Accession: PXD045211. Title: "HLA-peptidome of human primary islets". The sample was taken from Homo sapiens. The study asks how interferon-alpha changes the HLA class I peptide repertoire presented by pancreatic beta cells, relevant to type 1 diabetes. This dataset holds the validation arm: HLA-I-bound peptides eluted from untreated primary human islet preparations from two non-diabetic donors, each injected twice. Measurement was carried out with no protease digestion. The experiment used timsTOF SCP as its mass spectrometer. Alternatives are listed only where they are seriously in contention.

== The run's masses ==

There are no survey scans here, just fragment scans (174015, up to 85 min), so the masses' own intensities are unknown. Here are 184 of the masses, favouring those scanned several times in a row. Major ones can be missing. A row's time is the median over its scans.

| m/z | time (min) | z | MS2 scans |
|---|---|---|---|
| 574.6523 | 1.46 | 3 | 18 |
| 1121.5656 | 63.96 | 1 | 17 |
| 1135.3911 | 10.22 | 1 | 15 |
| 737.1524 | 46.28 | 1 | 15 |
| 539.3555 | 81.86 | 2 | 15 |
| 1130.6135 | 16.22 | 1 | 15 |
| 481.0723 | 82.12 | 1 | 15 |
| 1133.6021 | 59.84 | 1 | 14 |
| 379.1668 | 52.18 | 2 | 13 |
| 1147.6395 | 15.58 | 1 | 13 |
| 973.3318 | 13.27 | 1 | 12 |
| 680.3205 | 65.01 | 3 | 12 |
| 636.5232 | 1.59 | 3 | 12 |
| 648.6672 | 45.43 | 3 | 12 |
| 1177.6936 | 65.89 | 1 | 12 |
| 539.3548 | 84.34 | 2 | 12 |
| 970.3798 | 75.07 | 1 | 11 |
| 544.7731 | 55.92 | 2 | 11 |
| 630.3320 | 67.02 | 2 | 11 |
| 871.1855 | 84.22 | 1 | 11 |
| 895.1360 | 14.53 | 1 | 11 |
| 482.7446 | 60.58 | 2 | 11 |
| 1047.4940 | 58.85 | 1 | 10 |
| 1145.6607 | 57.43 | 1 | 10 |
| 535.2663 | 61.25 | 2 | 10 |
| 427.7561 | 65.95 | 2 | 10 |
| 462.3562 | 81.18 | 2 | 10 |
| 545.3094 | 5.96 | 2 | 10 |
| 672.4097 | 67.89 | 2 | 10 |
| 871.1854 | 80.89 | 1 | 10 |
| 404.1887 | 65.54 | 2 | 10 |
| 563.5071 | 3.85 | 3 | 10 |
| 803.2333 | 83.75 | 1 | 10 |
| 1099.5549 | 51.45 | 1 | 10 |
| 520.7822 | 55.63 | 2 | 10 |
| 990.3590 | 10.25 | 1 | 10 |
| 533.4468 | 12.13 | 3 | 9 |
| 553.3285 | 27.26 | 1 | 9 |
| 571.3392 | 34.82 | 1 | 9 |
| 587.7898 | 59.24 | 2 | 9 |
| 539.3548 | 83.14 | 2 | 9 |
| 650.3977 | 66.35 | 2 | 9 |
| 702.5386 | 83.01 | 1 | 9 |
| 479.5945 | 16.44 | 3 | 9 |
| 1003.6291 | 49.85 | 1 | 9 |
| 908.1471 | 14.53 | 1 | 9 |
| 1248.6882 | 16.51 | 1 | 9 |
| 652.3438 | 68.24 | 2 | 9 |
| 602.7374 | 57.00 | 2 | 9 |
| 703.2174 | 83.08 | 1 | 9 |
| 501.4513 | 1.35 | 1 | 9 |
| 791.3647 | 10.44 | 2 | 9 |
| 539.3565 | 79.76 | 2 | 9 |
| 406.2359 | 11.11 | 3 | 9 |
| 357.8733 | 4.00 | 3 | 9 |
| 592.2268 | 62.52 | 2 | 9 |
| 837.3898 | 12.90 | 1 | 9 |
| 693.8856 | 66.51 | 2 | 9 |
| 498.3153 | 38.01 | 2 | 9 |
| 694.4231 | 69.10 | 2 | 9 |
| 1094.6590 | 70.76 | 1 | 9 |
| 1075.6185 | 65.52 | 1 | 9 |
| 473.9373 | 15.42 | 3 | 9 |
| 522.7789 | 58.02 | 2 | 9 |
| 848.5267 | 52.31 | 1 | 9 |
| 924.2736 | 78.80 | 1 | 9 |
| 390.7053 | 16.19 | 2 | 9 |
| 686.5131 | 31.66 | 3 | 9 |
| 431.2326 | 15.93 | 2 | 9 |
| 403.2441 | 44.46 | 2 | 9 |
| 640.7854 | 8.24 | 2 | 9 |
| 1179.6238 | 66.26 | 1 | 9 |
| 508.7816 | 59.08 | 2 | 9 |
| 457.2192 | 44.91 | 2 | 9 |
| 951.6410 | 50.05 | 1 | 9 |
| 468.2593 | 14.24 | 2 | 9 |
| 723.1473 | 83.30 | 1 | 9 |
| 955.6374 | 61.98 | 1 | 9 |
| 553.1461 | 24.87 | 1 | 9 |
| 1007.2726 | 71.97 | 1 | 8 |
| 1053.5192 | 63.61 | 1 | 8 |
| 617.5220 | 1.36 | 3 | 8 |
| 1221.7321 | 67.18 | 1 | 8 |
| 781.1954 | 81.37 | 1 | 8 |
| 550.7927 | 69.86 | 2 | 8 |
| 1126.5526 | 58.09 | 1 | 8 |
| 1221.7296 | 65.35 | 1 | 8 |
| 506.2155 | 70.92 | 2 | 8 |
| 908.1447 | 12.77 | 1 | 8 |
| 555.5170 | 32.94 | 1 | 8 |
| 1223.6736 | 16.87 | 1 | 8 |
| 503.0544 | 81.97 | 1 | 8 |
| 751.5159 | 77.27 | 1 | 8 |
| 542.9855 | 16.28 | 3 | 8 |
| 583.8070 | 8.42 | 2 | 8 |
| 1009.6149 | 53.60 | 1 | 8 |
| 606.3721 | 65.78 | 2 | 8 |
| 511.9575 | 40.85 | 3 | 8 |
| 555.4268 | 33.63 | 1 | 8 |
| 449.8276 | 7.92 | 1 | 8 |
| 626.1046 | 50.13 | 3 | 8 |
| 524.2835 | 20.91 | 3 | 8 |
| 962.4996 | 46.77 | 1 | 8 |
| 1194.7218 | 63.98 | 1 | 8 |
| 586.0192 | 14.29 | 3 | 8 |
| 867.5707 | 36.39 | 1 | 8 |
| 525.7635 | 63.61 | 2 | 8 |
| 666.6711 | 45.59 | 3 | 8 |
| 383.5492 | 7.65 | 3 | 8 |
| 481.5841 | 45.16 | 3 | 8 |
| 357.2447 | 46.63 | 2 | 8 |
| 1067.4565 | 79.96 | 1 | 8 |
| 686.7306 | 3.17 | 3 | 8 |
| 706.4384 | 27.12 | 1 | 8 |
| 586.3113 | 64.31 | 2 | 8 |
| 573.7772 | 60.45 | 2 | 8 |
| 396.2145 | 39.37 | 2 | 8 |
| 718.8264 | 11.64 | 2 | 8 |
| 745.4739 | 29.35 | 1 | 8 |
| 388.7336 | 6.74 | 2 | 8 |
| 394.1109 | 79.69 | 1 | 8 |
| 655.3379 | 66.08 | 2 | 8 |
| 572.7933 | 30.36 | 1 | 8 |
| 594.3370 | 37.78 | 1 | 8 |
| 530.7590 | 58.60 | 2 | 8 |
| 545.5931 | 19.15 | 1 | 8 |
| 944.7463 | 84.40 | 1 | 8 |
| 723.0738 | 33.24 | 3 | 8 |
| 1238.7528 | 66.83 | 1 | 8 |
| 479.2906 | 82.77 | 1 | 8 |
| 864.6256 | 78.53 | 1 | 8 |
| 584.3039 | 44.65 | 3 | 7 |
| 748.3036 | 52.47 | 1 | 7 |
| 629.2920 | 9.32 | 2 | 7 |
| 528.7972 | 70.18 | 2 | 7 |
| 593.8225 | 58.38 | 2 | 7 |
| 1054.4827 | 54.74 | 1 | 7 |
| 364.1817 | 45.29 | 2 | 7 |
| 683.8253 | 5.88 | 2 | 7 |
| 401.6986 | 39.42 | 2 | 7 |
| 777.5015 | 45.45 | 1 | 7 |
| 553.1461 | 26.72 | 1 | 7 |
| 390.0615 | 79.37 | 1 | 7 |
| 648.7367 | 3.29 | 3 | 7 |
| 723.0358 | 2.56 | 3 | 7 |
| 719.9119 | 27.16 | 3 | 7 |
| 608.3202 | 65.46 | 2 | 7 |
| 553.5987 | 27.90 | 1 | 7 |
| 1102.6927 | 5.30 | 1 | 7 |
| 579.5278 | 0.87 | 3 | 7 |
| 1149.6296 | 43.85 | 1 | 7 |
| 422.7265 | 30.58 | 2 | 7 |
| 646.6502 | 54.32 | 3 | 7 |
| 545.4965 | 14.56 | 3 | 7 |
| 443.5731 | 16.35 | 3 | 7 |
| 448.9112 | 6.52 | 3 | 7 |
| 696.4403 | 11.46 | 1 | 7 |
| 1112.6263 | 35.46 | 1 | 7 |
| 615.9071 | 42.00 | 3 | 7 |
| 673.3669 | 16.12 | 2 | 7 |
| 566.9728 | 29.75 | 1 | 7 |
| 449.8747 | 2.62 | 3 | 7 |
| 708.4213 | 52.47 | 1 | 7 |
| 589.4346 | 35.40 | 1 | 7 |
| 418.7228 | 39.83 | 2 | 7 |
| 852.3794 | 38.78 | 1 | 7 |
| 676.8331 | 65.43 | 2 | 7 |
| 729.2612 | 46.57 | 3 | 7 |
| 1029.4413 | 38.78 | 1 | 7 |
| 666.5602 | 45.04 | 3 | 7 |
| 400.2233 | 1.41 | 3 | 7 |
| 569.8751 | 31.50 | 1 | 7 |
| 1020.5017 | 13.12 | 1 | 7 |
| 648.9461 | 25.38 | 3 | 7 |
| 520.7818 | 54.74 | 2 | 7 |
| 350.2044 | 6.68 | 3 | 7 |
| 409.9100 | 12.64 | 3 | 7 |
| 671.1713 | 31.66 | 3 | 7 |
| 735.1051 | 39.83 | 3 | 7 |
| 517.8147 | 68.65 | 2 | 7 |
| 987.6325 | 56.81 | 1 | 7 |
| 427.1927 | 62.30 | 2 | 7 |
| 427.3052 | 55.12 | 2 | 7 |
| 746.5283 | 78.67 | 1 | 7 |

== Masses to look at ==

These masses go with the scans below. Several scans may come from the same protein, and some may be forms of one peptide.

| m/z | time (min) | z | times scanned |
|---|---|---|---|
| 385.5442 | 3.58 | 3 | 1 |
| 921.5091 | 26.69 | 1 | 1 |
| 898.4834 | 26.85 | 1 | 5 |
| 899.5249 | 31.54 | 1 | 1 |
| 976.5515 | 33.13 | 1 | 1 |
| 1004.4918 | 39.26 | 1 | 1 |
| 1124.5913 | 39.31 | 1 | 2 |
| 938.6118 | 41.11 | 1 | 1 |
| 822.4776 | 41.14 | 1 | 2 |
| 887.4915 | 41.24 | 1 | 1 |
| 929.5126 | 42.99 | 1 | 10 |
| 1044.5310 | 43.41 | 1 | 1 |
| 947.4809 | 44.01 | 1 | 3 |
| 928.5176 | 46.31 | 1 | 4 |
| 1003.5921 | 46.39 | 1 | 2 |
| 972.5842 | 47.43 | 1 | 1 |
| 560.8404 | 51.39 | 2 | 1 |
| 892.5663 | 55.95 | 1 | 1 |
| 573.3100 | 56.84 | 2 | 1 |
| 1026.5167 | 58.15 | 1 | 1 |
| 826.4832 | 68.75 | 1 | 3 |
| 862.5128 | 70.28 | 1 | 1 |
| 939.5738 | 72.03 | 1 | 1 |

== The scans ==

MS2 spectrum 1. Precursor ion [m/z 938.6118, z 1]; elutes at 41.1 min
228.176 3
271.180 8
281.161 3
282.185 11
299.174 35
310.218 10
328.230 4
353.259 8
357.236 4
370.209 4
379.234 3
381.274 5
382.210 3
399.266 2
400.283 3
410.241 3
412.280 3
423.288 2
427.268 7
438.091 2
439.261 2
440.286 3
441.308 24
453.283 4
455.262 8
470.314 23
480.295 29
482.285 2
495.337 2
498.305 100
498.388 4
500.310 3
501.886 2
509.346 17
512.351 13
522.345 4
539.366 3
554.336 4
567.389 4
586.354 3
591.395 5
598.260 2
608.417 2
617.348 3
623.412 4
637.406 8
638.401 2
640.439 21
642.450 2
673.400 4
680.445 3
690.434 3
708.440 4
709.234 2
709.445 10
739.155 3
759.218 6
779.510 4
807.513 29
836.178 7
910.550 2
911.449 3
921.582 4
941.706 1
Ions assigned: 441.308 y4 | 512.351 y5 | 640.439 y6 | 299.174 b3 | 427.268 b4 | 498.305 b5 | 708.440 b7 | 807.513 b8 | 623.412 y6-NH3 | 410.241 b4-NH3 | 480.295 b5-H2O | 690.434 b7-H2O | 271.180 a3 | 470.314 a5 | 680.445 a7 | 779.510 a8 | 921.582 parent-NH3 | 228.176 VK internal | 282.185 APL internal | 310.218 PLV internal
Match: AQVKAPLVL (99%)
Protein: Parkinson disease protein 7 (PARK7, Q99497)

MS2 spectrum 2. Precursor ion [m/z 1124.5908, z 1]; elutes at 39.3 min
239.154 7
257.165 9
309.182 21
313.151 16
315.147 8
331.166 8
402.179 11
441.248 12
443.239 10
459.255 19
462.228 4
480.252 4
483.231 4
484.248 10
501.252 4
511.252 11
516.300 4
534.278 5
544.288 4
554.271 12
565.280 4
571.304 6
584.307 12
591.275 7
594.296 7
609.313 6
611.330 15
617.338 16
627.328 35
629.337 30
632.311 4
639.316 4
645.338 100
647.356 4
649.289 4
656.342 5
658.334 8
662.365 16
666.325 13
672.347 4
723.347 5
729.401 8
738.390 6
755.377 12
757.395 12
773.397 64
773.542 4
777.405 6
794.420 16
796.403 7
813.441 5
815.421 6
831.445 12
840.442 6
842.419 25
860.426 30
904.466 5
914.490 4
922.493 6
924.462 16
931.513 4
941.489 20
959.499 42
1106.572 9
Ions assigned: 480.252 y4 | 666.325 y5 | 794.420 y6 | 922.493 y7 | 331.166 b3 | 459.255 b4 | 645.338 b5 | 773.397 b6 | 860.426 b7 | 959.499 b8 | 462.228 y4-H2O | 649.289 y5-NH3 | 777.405 y6-NH3 | 904.466 y7-H2O | 441.248 b4-H2O | 627.328 b5-H2O | 755.377 b6-H2O | 842.419 b7-H2O | 941.489 b8-H2O | 617.338 a5 | 931.513 a8 | 1106.572 parent-H2O | 257.165 QK internal | 315.147 WQ internal | 402.179 WQS internal | 443.239 QKW internal | 501.252 WQSV internal | 544.288 TQKW internal | 571.304 QKWQ internal
Match: TTQKWQSVF (99%)
Protein: Protein mono-ADP-ribosyltransferase TIPARP (TIPARP, Q7Z3E1)

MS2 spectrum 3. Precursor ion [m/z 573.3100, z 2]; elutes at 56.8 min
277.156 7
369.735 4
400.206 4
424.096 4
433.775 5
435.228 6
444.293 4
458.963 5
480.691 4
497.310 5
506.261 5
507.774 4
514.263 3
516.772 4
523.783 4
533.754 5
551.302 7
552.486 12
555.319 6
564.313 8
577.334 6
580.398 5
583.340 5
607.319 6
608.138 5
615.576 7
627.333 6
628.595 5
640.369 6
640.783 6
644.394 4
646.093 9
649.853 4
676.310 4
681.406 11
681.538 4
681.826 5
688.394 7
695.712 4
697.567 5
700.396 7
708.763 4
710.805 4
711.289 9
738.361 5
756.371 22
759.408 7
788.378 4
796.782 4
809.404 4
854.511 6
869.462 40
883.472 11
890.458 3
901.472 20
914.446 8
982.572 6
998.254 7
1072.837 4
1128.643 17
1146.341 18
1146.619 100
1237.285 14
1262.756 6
Ions assigned: 400.206 y3 | 514.263 y4 | 627.333 y5 | 756.371 y6 | 869.462 y7 | 435.228 y7 2+ | 982.572 y8 | 277.156 b2 | 883.472 b7 | 507.774 b8 2+ | 738.361 y6-H2O | 564.313 parent-H2O 2+
Match: YIIELNHMI (99%)
Protein: Protein yippee-like 3 (YPEL3, P61236)

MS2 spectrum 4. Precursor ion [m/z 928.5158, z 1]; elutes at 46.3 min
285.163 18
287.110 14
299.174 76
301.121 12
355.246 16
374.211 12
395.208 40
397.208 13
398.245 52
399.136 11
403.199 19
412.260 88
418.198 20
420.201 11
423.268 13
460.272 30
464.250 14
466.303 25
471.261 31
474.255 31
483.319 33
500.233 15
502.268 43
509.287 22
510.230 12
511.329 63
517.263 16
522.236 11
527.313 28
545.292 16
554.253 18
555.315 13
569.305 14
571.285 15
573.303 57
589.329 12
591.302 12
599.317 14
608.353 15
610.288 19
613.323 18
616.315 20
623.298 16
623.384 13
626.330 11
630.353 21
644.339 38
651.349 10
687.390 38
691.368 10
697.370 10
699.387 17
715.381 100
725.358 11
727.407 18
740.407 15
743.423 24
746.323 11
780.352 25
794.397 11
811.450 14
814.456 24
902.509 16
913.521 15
Ions assigned: 418.198 y4 | 517.263 y5 | 630.353 y6 | 299.174 b3 | 412.260 b4 | 511.329 b5 | 740.407 b7 | 613.323 y6-NH3 | 608.353 b6-NH3
Match: GQLIVNDGI (99%)
Protein: BTB/POZ domain-containing protein KCTD9 (KCTD9, Q7L273)

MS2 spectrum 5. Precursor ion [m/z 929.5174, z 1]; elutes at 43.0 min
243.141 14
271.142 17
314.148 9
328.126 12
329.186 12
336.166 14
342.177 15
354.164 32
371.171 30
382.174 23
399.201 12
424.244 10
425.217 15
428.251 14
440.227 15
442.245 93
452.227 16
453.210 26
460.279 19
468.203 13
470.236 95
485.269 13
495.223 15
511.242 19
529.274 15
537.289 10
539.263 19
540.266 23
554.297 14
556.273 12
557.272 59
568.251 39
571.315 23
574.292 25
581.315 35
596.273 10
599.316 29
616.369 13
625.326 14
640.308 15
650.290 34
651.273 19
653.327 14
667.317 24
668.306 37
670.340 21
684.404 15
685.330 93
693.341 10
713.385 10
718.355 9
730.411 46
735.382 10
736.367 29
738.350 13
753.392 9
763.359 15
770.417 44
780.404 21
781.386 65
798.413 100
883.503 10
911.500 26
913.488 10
Ions assigned: 460.279 y4 | 616.369 y6 | 730.411 y7 | 314.148 b3 | 371.171 b4 | 470.236 b5 | 557.272 b6 | 685.330 b7 | 798.413 b8 | 713.385 y7-NH3 | 452.227 b5-H2O | 453.210 b5-NH3 | 539.263 b6-H2O | 667.317 b7-H2O | 668.306 b7-NH3 | 780.404 b8-H2O | 781.386 b8-NH3 | 442.245 a5 | 529.274 a6 | 770.417 a8 | 911.500 parent-H2O | 271.142 NGV internal | 329.186 SQL internal | 399.201 QNGV internal | 428.251 VSQL internal
Match: AQNGVSQLI (99%)
Protein: ATP synthase F(0) complex subunit C3, mitochondrial (ATP5MC3, P48201)

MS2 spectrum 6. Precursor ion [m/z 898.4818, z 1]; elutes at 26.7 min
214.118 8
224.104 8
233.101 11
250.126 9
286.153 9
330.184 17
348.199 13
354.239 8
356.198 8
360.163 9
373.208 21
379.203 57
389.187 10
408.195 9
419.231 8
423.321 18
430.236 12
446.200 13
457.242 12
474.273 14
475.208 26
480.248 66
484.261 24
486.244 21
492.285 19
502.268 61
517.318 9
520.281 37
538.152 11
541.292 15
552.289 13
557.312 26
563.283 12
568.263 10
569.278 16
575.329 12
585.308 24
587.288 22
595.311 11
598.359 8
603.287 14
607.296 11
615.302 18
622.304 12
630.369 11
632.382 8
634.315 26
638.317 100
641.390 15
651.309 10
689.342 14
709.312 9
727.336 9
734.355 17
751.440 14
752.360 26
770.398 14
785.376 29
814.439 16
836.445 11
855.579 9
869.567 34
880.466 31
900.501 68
Ions assigned: 379.203 y3 | 480.248 y4 | 638.317 y6 | 785.376 y7 | 348.199 b3 | 419.231 b4 | 520.281 b5 | 651.309 b6 | 752.360 b7 | 502.268 b5-H2O | 734.355 b7-H2O | 492.285 a5 | 880.466 parent-H2O
Match: LFSATMTK (99%)
Protein: Probable ATP-dependent RNA helicase DDX47 (DDX47, Q9H0S4)

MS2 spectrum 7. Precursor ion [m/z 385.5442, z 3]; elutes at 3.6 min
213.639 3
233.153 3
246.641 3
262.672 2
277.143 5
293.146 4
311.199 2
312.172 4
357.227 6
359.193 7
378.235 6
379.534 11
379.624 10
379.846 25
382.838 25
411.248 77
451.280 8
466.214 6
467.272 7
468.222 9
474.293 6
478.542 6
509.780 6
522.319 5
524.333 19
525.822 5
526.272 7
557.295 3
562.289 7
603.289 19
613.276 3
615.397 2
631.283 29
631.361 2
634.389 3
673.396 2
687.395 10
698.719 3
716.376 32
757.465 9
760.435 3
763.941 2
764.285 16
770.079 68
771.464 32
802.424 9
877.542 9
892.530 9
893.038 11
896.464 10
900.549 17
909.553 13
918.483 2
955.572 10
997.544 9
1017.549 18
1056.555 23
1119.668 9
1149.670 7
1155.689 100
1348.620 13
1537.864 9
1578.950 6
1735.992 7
Ions assigned: 411.248 y3 | 524.333 y4 | 262.672 y4 2+ | 687.395 y5 | 802.424 y6 | 1017.549 y8 | 468.222 b4 | 631.283 b5 | 613.276 b5-H2O | 603.289 a5 | 379.534 parent-H2O 3+
Match: HSKDYIHRV (99%)
Protein: Probable ATP-dependent RNA helicase DDX47 (DDX47, Q9H0S4)

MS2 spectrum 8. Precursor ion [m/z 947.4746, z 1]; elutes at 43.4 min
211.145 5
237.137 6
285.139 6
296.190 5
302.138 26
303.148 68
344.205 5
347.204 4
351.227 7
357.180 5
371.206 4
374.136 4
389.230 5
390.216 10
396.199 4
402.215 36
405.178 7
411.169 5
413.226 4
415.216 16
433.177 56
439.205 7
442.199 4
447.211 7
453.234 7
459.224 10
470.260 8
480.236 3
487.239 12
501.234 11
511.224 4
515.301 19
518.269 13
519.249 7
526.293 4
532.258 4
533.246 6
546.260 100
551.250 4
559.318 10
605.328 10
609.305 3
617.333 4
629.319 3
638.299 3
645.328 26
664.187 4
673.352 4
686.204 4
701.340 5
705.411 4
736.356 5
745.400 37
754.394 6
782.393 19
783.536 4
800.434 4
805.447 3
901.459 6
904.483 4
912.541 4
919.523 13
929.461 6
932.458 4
Ions assigned: 303.148 y2 | 402.215 y3 | 515.301 y4 | 745.400 y6 | 302.138 b3 | 433.177 b4 | 546.260 b5 | 645.328 b6 | 782.393 b7 | 285.139 y2-H2O | 405.178 a4 | 518.269 a5 | 617.333 a6 | 754.394 a7 | 929.461 parent-H2O | 237.137 VH internal | 344.205 VML internal | 459.224 DVML internal
Match: SDVMLVHF (99%)
Protein: Ataxin-2-like protein (ATXN2L, Q8WWM7)

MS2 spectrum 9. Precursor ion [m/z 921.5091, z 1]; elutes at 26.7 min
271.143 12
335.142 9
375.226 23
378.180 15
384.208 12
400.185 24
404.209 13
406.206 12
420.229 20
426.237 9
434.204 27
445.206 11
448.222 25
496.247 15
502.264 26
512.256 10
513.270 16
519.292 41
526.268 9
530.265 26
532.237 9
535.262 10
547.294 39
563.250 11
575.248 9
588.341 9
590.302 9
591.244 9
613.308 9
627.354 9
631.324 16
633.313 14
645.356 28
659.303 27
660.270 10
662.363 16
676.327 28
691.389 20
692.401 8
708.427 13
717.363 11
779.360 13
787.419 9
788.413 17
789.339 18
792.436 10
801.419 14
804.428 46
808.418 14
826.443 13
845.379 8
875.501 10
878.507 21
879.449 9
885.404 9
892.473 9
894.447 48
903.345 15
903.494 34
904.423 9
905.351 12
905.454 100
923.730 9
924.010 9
Ions assigned: 375.226 y3 | 588.341 y5 | 645.356 y6 | 808.418 y7 | 448.222 b4 | 547.294 b5 | 676.327 b6 | 804.428 b7 | 627.354 y6-H2O | 530.265 b5-NH3 | 659.303 b6-NH3 | 787.419 b7-NH3 | 420.229 a4 | 519.292 a5 | 903.494 parent-H2O | 271.143 GNV internal | 335.142 YGN internal | 400.185 GNVE internal | 434.204 YGNV internal
Match: LYGNVEKV (99%)
Protein: Heterogeneous nuclear ribonucleoprotein L (HNRNPL, P14866)

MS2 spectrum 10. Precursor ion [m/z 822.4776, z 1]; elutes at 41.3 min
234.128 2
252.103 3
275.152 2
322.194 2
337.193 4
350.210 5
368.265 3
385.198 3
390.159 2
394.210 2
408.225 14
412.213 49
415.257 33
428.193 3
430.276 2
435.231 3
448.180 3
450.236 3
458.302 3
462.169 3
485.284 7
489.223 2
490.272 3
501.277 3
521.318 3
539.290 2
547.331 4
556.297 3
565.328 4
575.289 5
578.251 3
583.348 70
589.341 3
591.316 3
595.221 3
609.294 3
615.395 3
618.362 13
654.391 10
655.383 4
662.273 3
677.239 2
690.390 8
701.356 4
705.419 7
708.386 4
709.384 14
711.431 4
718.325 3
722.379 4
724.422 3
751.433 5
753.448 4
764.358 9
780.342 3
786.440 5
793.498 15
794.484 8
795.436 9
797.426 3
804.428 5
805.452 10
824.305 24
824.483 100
Ions assigned: 415.257 y4 | 583.348 y6 | 654.391 y7 | 751.433 y8 | 337.193 b4 | 408.225 b5 | 618.362 b7 | 705.419 b8 | 565.328 y6-H2O | 805.452 parent-NH3 | 547.331 PAPAPL internal | 655.383 y7 isotope
Match: APAPAPLSV (99%)
Protein: BCL-6 corepressor-like protein 1 (BCORL1, Q5H9F3)

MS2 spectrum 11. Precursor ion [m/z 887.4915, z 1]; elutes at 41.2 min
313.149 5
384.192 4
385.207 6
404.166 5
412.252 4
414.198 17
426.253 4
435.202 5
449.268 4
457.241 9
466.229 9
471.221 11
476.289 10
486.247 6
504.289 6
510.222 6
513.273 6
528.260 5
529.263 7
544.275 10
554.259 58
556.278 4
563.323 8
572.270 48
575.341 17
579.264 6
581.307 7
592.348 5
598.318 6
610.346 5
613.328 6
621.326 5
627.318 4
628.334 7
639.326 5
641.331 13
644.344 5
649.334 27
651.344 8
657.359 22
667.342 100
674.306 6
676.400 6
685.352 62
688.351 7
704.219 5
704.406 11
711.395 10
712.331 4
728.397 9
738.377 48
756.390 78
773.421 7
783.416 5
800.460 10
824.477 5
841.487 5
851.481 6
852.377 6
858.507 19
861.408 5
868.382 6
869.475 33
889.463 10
Ions assigned: 575.341 y6 | 800.460 y8 | 313.149 b3 | 414.198 b4 | 471.221 b5 | 572.270 b6 | 685.352 b7 | 756.390 b8 | 783.416 y8-NH3 | 554.259 b6-H2O | 667.342 b7-H2O | 738.377 b8-H2O | 544.275 a6 | 657.359 a7 | 728.397 a8 | 869.475 parent-H2O | 384.192 PQTG internal | 598.318 PQTGTL internal
Match: SPQTGTLAL (99%)
Protein: BCL-6 corepressor-like protein 1 (BCORL1, Q5H9F3)

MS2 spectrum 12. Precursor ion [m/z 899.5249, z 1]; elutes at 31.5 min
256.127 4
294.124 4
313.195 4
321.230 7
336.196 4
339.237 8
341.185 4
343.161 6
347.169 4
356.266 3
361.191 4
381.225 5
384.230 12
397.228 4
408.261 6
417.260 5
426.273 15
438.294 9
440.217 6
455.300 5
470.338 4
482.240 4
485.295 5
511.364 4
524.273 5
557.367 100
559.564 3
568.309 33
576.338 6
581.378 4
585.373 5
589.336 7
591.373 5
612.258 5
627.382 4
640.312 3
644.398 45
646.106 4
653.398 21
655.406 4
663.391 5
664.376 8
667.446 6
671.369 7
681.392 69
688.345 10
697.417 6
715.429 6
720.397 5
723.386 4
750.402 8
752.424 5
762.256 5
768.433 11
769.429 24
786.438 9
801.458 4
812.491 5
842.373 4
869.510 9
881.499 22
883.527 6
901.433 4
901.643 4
Ions assigned: 557.367 y5 | 644.398 y6 | 715.429 y7 | 812.491 y8 | 256.127 b3 | 343.161 b4 | 440.217 b5 | 568.309 b6 | 681.392 b7 | 768.433 b8 | 627.382 y6-NH3 | 697.417 y7-H2O | 663.391 b7-H2O | 664.376 b7-NH3 | 750.402 b8-H2O | 653.398 a7 | 881.499 parent-H2O | 339.237 PKI internal | 384.230 ASPK internal | 426.273 SPKI internal
Match: SPASPKISL (99%)
Protein: Ataxin-2-like protein (ATXN2L, Q8WWM7)

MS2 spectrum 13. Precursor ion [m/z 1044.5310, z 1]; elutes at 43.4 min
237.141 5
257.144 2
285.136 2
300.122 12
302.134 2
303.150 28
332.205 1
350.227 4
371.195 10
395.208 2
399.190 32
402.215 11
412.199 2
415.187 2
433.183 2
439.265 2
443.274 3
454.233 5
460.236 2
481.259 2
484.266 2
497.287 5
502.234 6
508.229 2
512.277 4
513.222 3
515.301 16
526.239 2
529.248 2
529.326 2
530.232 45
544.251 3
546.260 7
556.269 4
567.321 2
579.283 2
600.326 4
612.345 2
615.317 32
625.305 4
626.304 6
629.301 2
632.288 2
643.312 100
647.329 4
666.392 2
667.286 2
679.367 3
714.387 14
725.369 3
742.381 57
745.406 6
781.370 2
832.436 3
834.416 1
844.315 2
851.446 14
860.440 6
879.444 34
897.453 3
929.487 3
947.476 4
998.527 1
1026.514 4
Compared with scan 8, the neutral mass is about 97.06 Da heavier. Shared peaks include that scan's y2, y3, y4 and y6. Shifted by that mass: scan 8's b3 to 399.190 (b4 here), b4 to 530.232 (b5 here), b5 to 643.312 (b6 here), b6 to 742.381 (b7 here), b7 to 879.444 (b8 here).
Ions assigned: 303.150 y2 | 402.215 y3 | 515.301 y4 | 745.406 y6 | 860.440 y7 | 947.476 y8 | 300.122 b3 | 399.190 b4 | 530.232 b5 | 643.312 b6 | 742.381 b7 | 879.444 b8 | 285.136 y2-H2O | 497.287 y4-H2O | 625.305 b6-H2O | 371.195 a4 | 502.234 a5 | 615.317 a6 | 714.387 a7 | 851.446 a8 | 1026.514 parent-H2O | 302.134 SDV internal | 350.227 LVH internal | 433.183 SDVM internal | 443.274 VMLV internal | 481.259 MLVH internal
Match: PSDVMLVHF (99%)
Protein: Ataxin-2-like protein (ATXN2L, Q8WWM7)

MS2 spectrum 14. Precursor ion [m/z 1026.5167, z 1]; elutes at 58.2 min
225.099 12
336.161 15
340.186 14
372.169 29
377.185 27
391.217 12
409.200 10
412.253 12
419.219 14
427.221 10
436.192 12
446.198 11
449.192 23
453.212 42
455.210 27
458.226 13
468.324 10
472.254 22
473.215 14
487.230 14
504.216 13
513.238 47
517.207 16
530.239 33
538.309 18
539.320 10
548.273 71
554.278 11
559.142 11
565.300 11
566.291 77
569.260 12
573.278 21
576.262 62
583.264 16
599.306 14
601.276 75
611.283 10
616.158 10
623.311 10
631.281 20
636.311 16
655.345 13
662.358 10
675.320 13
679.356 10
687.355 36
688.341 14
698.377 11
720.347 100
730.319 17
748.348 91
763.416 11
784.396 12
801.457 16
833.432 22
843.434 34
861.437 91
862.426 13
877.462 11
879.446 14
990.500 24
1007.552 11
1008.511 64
Ions assigned: 655.345 y6 | 225.099 b2 | 372.169 b3 | 473.215 b4 | 530.239 b5 | 601.276 b6 | 748.348 b7 | 861.437 b8 | 784.396 y7-H2O | 455.210 b4-H2O | 583.264 b6-H2O | 730.319 b7-H2O | 843.434 b8-H2O | 573.278 a6 | 720.347 a7 | 833.432 a8 | 1008.511 parent-H2O | 336.161 SFT internal | 377.185 FTGA internal | 862.426 b8 isotope
Match: HSFTGAFLF (99%)
Protein: Inward rectifier potassium channel 16 (KCNJ16, Q9NPI9)

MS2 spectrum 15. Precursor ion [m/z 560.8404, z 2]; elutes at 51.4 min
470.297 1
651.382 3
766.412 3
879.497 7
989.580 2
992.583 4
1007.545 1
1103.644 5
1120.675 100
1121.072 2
Ions assigned: 651.382 y5 | 766.412 y6 | 879.497 y7 | 992.583 y8 | 470.297 b4 | 989.580 b8 | 1120.675 parent
Match: KLLDIRSYL (90%)
Protein: 26S proteasome non-ATPase regulatory subunit 7 (PSMD7, P51665)

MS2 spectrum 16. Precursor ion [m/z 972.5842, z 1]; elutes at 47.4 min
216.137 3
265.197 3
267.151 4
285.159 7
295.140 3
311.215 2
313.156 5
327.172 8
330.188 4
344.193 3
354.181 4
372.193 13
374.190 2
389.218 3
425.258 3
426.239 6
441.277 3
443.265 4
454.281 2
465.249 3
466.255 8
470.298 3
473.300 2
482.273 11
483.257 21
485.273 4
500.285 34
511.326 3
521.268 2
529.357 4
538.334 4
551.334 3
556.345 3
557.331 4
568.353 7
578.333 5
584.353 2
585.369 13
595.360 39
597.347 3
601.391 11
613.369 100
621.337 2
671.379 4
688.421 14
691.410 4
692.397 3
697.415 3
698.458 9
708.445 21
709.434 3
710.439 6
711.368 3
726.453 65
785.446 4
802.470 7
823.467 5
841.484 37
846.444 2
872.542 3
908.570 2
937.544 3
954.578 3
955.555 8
Ions assigned: 473.300 y4 | 601.391 y5 | 688.421 y6 | 802.470 y7 | 285.159 b3 | 372.193 b4 | 500.285 b5 | 613.369 b6 | 726.453 b7 | 841.484 b8 | 785.446 y7-NH3 | 354.181 b4-H2O | 482.273 b5-H2O | 483.257 b5-NH3 | 595.360 b6-H2O | 708.445 b7-H2O | 709.434 b7-NH3 | 823.467 b8-H2O | 344.193 a4 | 585.369 a6 | 698.458 a7 | 954.578 parent-H2O | 955.555 parent-NH3 | 216.137 SK internal | 443.265 LNSK internal | 470.298 KLLD internal
Match: GLNSKLLDI (99%)
Protein: 26S proteasome non-ATPase regulatory subunit 7 (PSMD7, P51665)

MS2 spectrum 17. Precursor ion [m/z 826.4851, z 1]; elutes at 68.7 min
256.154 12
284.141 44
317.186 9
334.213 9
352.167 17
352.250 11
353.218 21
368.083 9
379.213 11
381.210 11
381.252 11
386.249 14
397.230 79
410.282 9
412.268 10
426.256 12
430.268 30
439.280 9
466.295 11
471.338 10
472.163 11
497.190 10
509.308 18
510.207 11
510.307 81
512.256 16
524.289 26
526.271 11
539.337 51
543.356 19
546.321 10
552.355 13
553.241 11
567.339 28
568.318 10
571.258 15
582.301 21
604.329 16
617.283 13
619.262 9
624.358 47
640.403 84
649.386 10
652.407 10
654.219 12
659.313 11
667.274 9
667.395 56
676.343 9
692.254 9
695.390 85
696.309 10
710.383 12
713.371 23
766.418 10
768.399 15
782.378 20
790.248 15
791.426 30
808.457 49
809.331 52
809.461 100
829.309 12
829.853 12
Ions assigned: 317.186 y4 | 430.268 y5 | 543.356 y6 | 640.403 y7 | 284.141 b2 | 397.230 b3 | 510.307 b4 | 567.339 b5 | 624.358 b6 | 695.390 b7 | 256.154 a2 | 539.337 a5 | 667.395 a7 | 808.457 parent-H2O | 809.461 parent-NH3 | 381.252 PILG internal | 509.308 PILGGA internal
Match: WPILGGAL (98%)
Protein: Tumor necrosis factor receptor superfamily member 12A (TNFRSF12A, Q9NP84)

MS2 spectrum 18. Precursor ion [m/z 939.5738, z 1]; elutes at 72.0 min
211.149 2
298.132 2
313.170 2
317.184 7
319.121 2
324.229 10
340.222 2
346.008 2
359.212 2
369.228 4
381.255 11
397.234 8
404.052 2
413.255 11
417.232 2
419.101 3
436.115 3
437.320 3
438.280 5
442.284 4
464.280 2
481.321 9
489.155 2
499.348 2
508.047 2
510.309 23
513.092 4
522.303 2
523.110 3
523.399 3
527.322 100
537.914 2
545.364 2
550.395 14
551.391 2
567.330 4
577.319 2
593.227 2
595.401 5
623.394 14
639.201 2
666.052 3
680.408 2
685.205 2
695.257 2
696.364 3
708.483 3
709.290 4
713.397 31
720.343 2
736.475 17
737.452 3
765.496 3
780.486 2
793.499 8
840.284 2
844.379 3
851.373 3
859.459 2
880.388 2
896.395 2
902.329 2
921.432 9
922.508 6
Ions assigned: 317.184 y4 | 527.322 y6 | 713.397 y7 | 413.255 b3 | 510.309 b4 | 623.394 b5 | 736.475 b6 | 793.499 b7 | 595.401 a5 | 708.483 a6 | 765.496 a7 | 211.149 PI internal | 324.229 PIL internal | 381.255 PILG internal
Match: LLWPILGGA (99%)
Protein: Tumor necrosis factor receptor superfamily member 12A (TNFRSF12A, Q9NP84)

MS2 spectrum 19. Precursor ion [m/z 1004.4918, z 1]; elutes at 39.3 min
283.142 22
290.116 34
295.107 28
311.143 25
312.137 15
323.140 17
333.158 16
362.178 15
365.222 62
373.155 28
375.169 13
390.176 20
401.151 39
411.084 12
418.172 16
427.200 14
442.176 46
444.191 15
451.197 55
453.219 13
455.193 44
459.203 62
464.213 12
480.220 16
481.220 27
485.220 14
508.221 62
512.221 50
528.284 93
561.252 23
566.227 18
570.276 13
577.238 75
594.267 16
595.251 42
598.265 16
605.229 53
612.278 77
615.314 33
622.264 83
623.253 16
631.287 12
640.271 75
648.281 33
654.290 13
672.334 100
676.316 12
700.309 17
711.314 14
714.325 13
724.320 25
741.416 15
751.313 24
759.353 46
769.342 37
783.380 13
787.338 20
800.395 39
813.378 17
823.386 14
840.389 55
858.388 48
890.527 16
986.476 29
Ions assigned: 365.222 y3 | 528.284 y4 | 615.314 y5 | 672.334 y6 | 800.395 y7 | 333.158 b3 | 390.176 b4 | 640.271 b6 | 787.338 b7 | 858.388 b8 | 783.380 y7-NH3 | 373.155 b4-NH3 | 459.203 b5-H2O | 622.264 b6-H2O | 623.253 b6-NH3 | 769.342 b7-H2O | 840.389 b8-H2O | 362.178 a4 | 612.278 a6 | 759.353 a7 | 986.476 parent-H2O | 283.142 YF-CO internal | 311.143 YF internal | 455.193 GSYF internal
Match: FGQGSYFAK (99%)
Protein: Protein mono-ADP-ribosyltransferase TIPARP (TIPARP, Q7Z3E1)

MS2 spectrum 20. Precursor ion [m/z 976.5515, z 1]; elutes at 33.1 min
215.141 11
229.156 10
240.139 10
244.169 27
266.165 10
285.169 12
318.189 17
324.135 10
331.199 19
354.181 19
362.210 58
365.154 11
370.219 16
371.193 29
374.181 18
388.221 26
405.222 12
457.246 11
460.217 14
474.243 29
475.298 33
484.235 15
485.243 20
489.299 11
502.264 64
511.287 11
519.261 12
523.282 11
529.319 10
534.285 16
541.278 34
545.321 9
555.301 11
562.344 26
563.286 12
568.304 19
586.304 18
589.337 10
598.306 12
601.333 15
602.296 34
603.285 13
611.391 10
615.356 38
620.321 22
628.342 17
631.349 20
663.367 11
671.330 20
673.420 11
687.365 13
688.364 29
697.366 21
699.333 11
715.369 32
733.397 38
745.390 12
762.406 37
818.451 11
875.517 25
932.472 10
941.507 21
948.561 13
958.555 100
Ions assigned: 244.169 y2 | 331.199 y3 | 388.221 y4 | 502.264 y5 | 615.356 y6 | 762.406 y7 | 875.517 y8 | 215.141 b2 | 362.210 b3 | 475.298 b4 | 589.337 b5 | 733.397 b7 | 370.219 y4-H2O | 371.193 y4-NH3 | 485.243 y5-NH3 | 745.390 y7-NH3 | 628.342 b6-H2O | 715.369 b7-H2O | 958.555 parent-H2O
Match: TLFLNGSPK (99%)
Protein: BTB/POZ domain-containing protein KCTD9 (KCTD9, Q7L273)

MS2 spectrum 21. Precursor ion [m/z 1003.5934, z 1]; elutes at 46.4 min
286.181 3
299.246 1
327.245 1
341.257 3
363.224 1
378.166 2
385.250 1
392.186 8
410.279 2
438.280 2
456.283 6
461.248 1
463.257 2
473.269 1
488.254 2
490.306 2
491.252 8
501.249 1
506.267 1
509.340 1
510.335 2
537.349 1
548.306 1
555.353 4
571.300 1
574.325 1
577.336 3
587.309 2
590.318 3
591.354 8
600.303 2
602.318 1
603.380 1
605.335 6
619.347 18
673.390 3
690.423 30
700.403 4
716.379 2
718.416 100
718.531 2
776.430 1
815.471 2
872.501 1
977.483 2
Ions assigned: 286.181 y3 | 385.250 y4 | 548.306 y5 | 776.430 y7 | 341.257 b3 | 456.283 b4 | 619.347 b5 | 718.416 b6 | 815.471 b7 | 872.501 b8 | 438.280 b4-H2O | 602.318 b5-NH3 | 700.403 b6-H2O | 591.354 a5 | 690.423 a6 | 378.166 DYV internal | 392.186 IDY internal | 491.252 VIDY internal
Match: KVIDYVPGI (99%)
Protein: Protein mono-ADP-ribosyltransferase TIPARP (TIPARP, Q7Z3E1)

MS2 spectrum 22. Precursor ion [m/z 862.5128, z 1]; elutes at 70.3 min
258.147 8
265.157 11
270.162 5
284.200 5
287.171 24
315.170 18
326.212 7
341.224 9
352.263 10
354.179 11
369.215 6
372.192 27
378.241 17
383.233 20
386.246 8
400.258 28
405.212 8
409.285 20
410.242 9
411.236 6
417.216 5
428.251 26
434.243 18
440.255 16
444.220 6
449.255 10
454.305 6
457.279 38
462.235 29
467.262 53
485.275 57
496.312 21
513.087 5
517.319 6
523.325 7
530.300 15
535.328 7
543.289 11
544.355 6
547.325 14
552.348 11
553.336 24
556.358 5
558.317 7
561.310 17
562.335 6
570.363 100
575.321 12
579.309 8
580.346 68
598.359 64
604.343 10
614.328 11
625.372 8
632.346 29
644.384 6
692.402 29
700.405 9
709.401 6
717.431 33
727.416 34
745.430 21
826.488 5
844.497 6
Ions assigned: 265.157 y2 | 378.241 y3 | 692.402 y7 | 284.200 b3 | 341.224 b4 | 428.251 b5 | 485.275 b6 | 598.359 b7 | 745.430 b8 | 561.310 y6-H2O | 410.242 b5-H2O | 467.262 b6-H2O | 580.346 b7-H2O | 727.416 b8-H2O | 400.258 a5 | 457.279 a6 | 570.363 a7 | 717.431 a8 | 844.497 parent-H2O | 258.147 LGS internal | 315.170 LGSG internal | 405.212 SGLF internal
Match: GLLGSGLFV (95%)
Protein: Dolichyl-diphosphooligosaccharide--protein glycosyltransferase subunit KCP2 (KRTCAP2, Q8N6L1)

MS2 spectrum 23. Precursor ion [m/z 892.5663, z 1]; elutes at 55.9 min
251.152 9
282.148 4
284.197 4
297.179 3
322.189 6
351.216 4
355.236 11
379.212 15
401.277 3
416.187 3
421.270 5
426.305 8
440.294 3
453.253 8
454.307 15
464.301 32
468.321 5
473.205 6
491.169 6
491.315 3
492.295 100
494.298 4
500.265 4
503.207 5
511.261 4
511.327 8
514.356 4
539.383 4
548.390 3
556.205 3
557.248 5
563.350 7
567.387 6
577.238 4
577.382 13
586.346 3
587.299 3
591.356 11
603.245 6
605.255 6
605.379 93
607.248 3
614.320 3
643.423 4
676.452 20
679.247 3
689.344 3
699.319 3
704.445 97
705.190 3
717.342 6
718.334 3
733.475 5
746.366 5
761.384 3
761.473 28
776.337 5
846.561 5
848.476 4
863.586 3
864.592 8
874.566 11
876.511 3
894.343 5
Ions assigned: 401.277 y4 | 514.356 y5 | 251.152 b2 | 322.189 b3 | 379.212 b4 | 492.295 b5 | 605.379 b6 | 704.445 b7 | 761.473 b8 | 351.216 a4 | 464.301 a5 | 577.382 a6 | 676.452 a7 | 733.475 a8 | 874.566 parent-H2O | 284.197 GIL internal | 355.236 LAGI internal
Match: HLAGILVGL (80%) or LHQLLVVA (10%)
The evidence is split between these peptides.
Protein: Rhomboid-related protein 4 (RHBDD1, Q8TEB9), if the peptide is right

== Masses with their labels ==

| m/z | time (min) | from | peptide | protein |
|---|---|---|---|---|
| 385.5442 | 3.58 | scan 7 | HSKDYIHRV | DDX47 |
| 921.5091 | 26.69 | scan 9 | LYGNVEKV | HNRNPL |
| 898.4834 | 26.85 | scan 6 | LFSATMTK | DDX47 |
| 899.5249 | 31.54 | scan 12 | SPASPKISL | ATXN2L |
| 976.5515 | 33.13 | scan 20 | TLFLNGSPK | KCTD9 |
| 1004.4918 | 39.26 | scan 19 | FGQGSYFAK | TIPARP |
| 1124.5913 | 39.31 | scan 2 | TTQKWQSVF | TIPARP |
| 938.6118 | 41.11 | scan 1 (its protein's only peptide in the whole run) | AQVKAPLVL | PARK7 (rests on one peptide) |
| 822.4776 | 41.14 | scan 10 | APAPAPLSV | BCORL1 |
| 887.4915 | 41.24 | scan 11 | SPQTGTLAL | BCORL1 |
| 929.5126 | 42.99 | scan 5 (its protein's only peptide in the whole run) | AQNGVSQLI | ATP5MC3 (rests on one peptide) |
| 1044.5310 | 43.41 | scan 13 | PSDVMLVHF | ATXN2L |
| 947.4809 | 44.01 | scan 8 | SDVMLVHF | ATXN2L |
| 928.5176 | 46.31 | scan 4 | GQLIVNDGI | KCTD9 |
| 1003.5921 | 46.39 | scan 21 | KVIDYVPGI | TIPARP |
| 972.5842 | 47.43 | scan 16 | GLNSKLLDI | PSMD7 |
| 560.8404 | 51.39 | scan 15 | KLLDIRSYL | PSMD7 |
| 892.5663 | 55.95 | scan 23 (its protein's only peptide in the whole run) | HLAGILVGL (uncertain) | RHBDD1, if the peptide is right (rests on one peptide) |
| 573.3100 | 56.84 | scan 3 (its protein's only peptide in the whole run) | YIIELNHMI | YPEL3 (rests on one peptide) |
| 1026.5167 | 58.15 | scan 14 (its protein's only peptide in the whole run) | HSFTGAFLF | KCNJ16 (rests on one peptide) |
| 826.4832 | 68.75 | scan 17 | WPILGGAL | TNFRSF12A |
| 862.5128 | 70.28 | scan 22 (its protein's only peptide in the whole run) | GLLGSGLFV | KRTCAP2 (rests on one peptide) |
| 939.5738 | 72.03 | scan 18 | LLWPILGGA | TNFRSF12A |

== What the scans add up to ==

- Scans 2, 19 and 21: 3 peptides of Protein mono-ADP-ribosyltransferase TIPARP (TIPARP, Q7Z3E1). These scans cover residues 180-188, 274-282 and 559-567 of its 657 residues.
- Scans 4 and 20: 2 peptides of BTB/POZ domain-containing protein KCTD9 (KCTD9, Q7L273). These scans cover residues 5-13 and 155-163 of its 389 residues.
- Scans 6 and 7: 2 peptides of Probable ATP-dependent RNA helicase DDX47 (DDX47, Q9H0S4). These scans cover residues 203-210 and 343-351 of its 455 residues.
- Scans 8, 12 and 13: 3 peptides of Ataxin-2-like protein (ATXN2L, Q8WWM7). These scans cover residues 187-195 and 493-501 of its 1075 residues.
- Scans 10 and 11: 2 peptides of BCL-6 corepressor-like protein 1 (BCORL1, Q5H9F3). These scans cover residues 299-307 and 927-935 of its 1785 residues.
- Scans 15 and 16: 2 peptides of 26S proteasome non-ATPase regulatory subunit 7 (PSMD7, P51665). These scans cover residues 200-212 of its 324 residues.
- Scans 17 and 18: 2 peptides of Tumor necrosis factor receptor superfamily member 12A (TNFRSF12A, Q9NP84). These scans cover residues 77-86 of its 129 residues.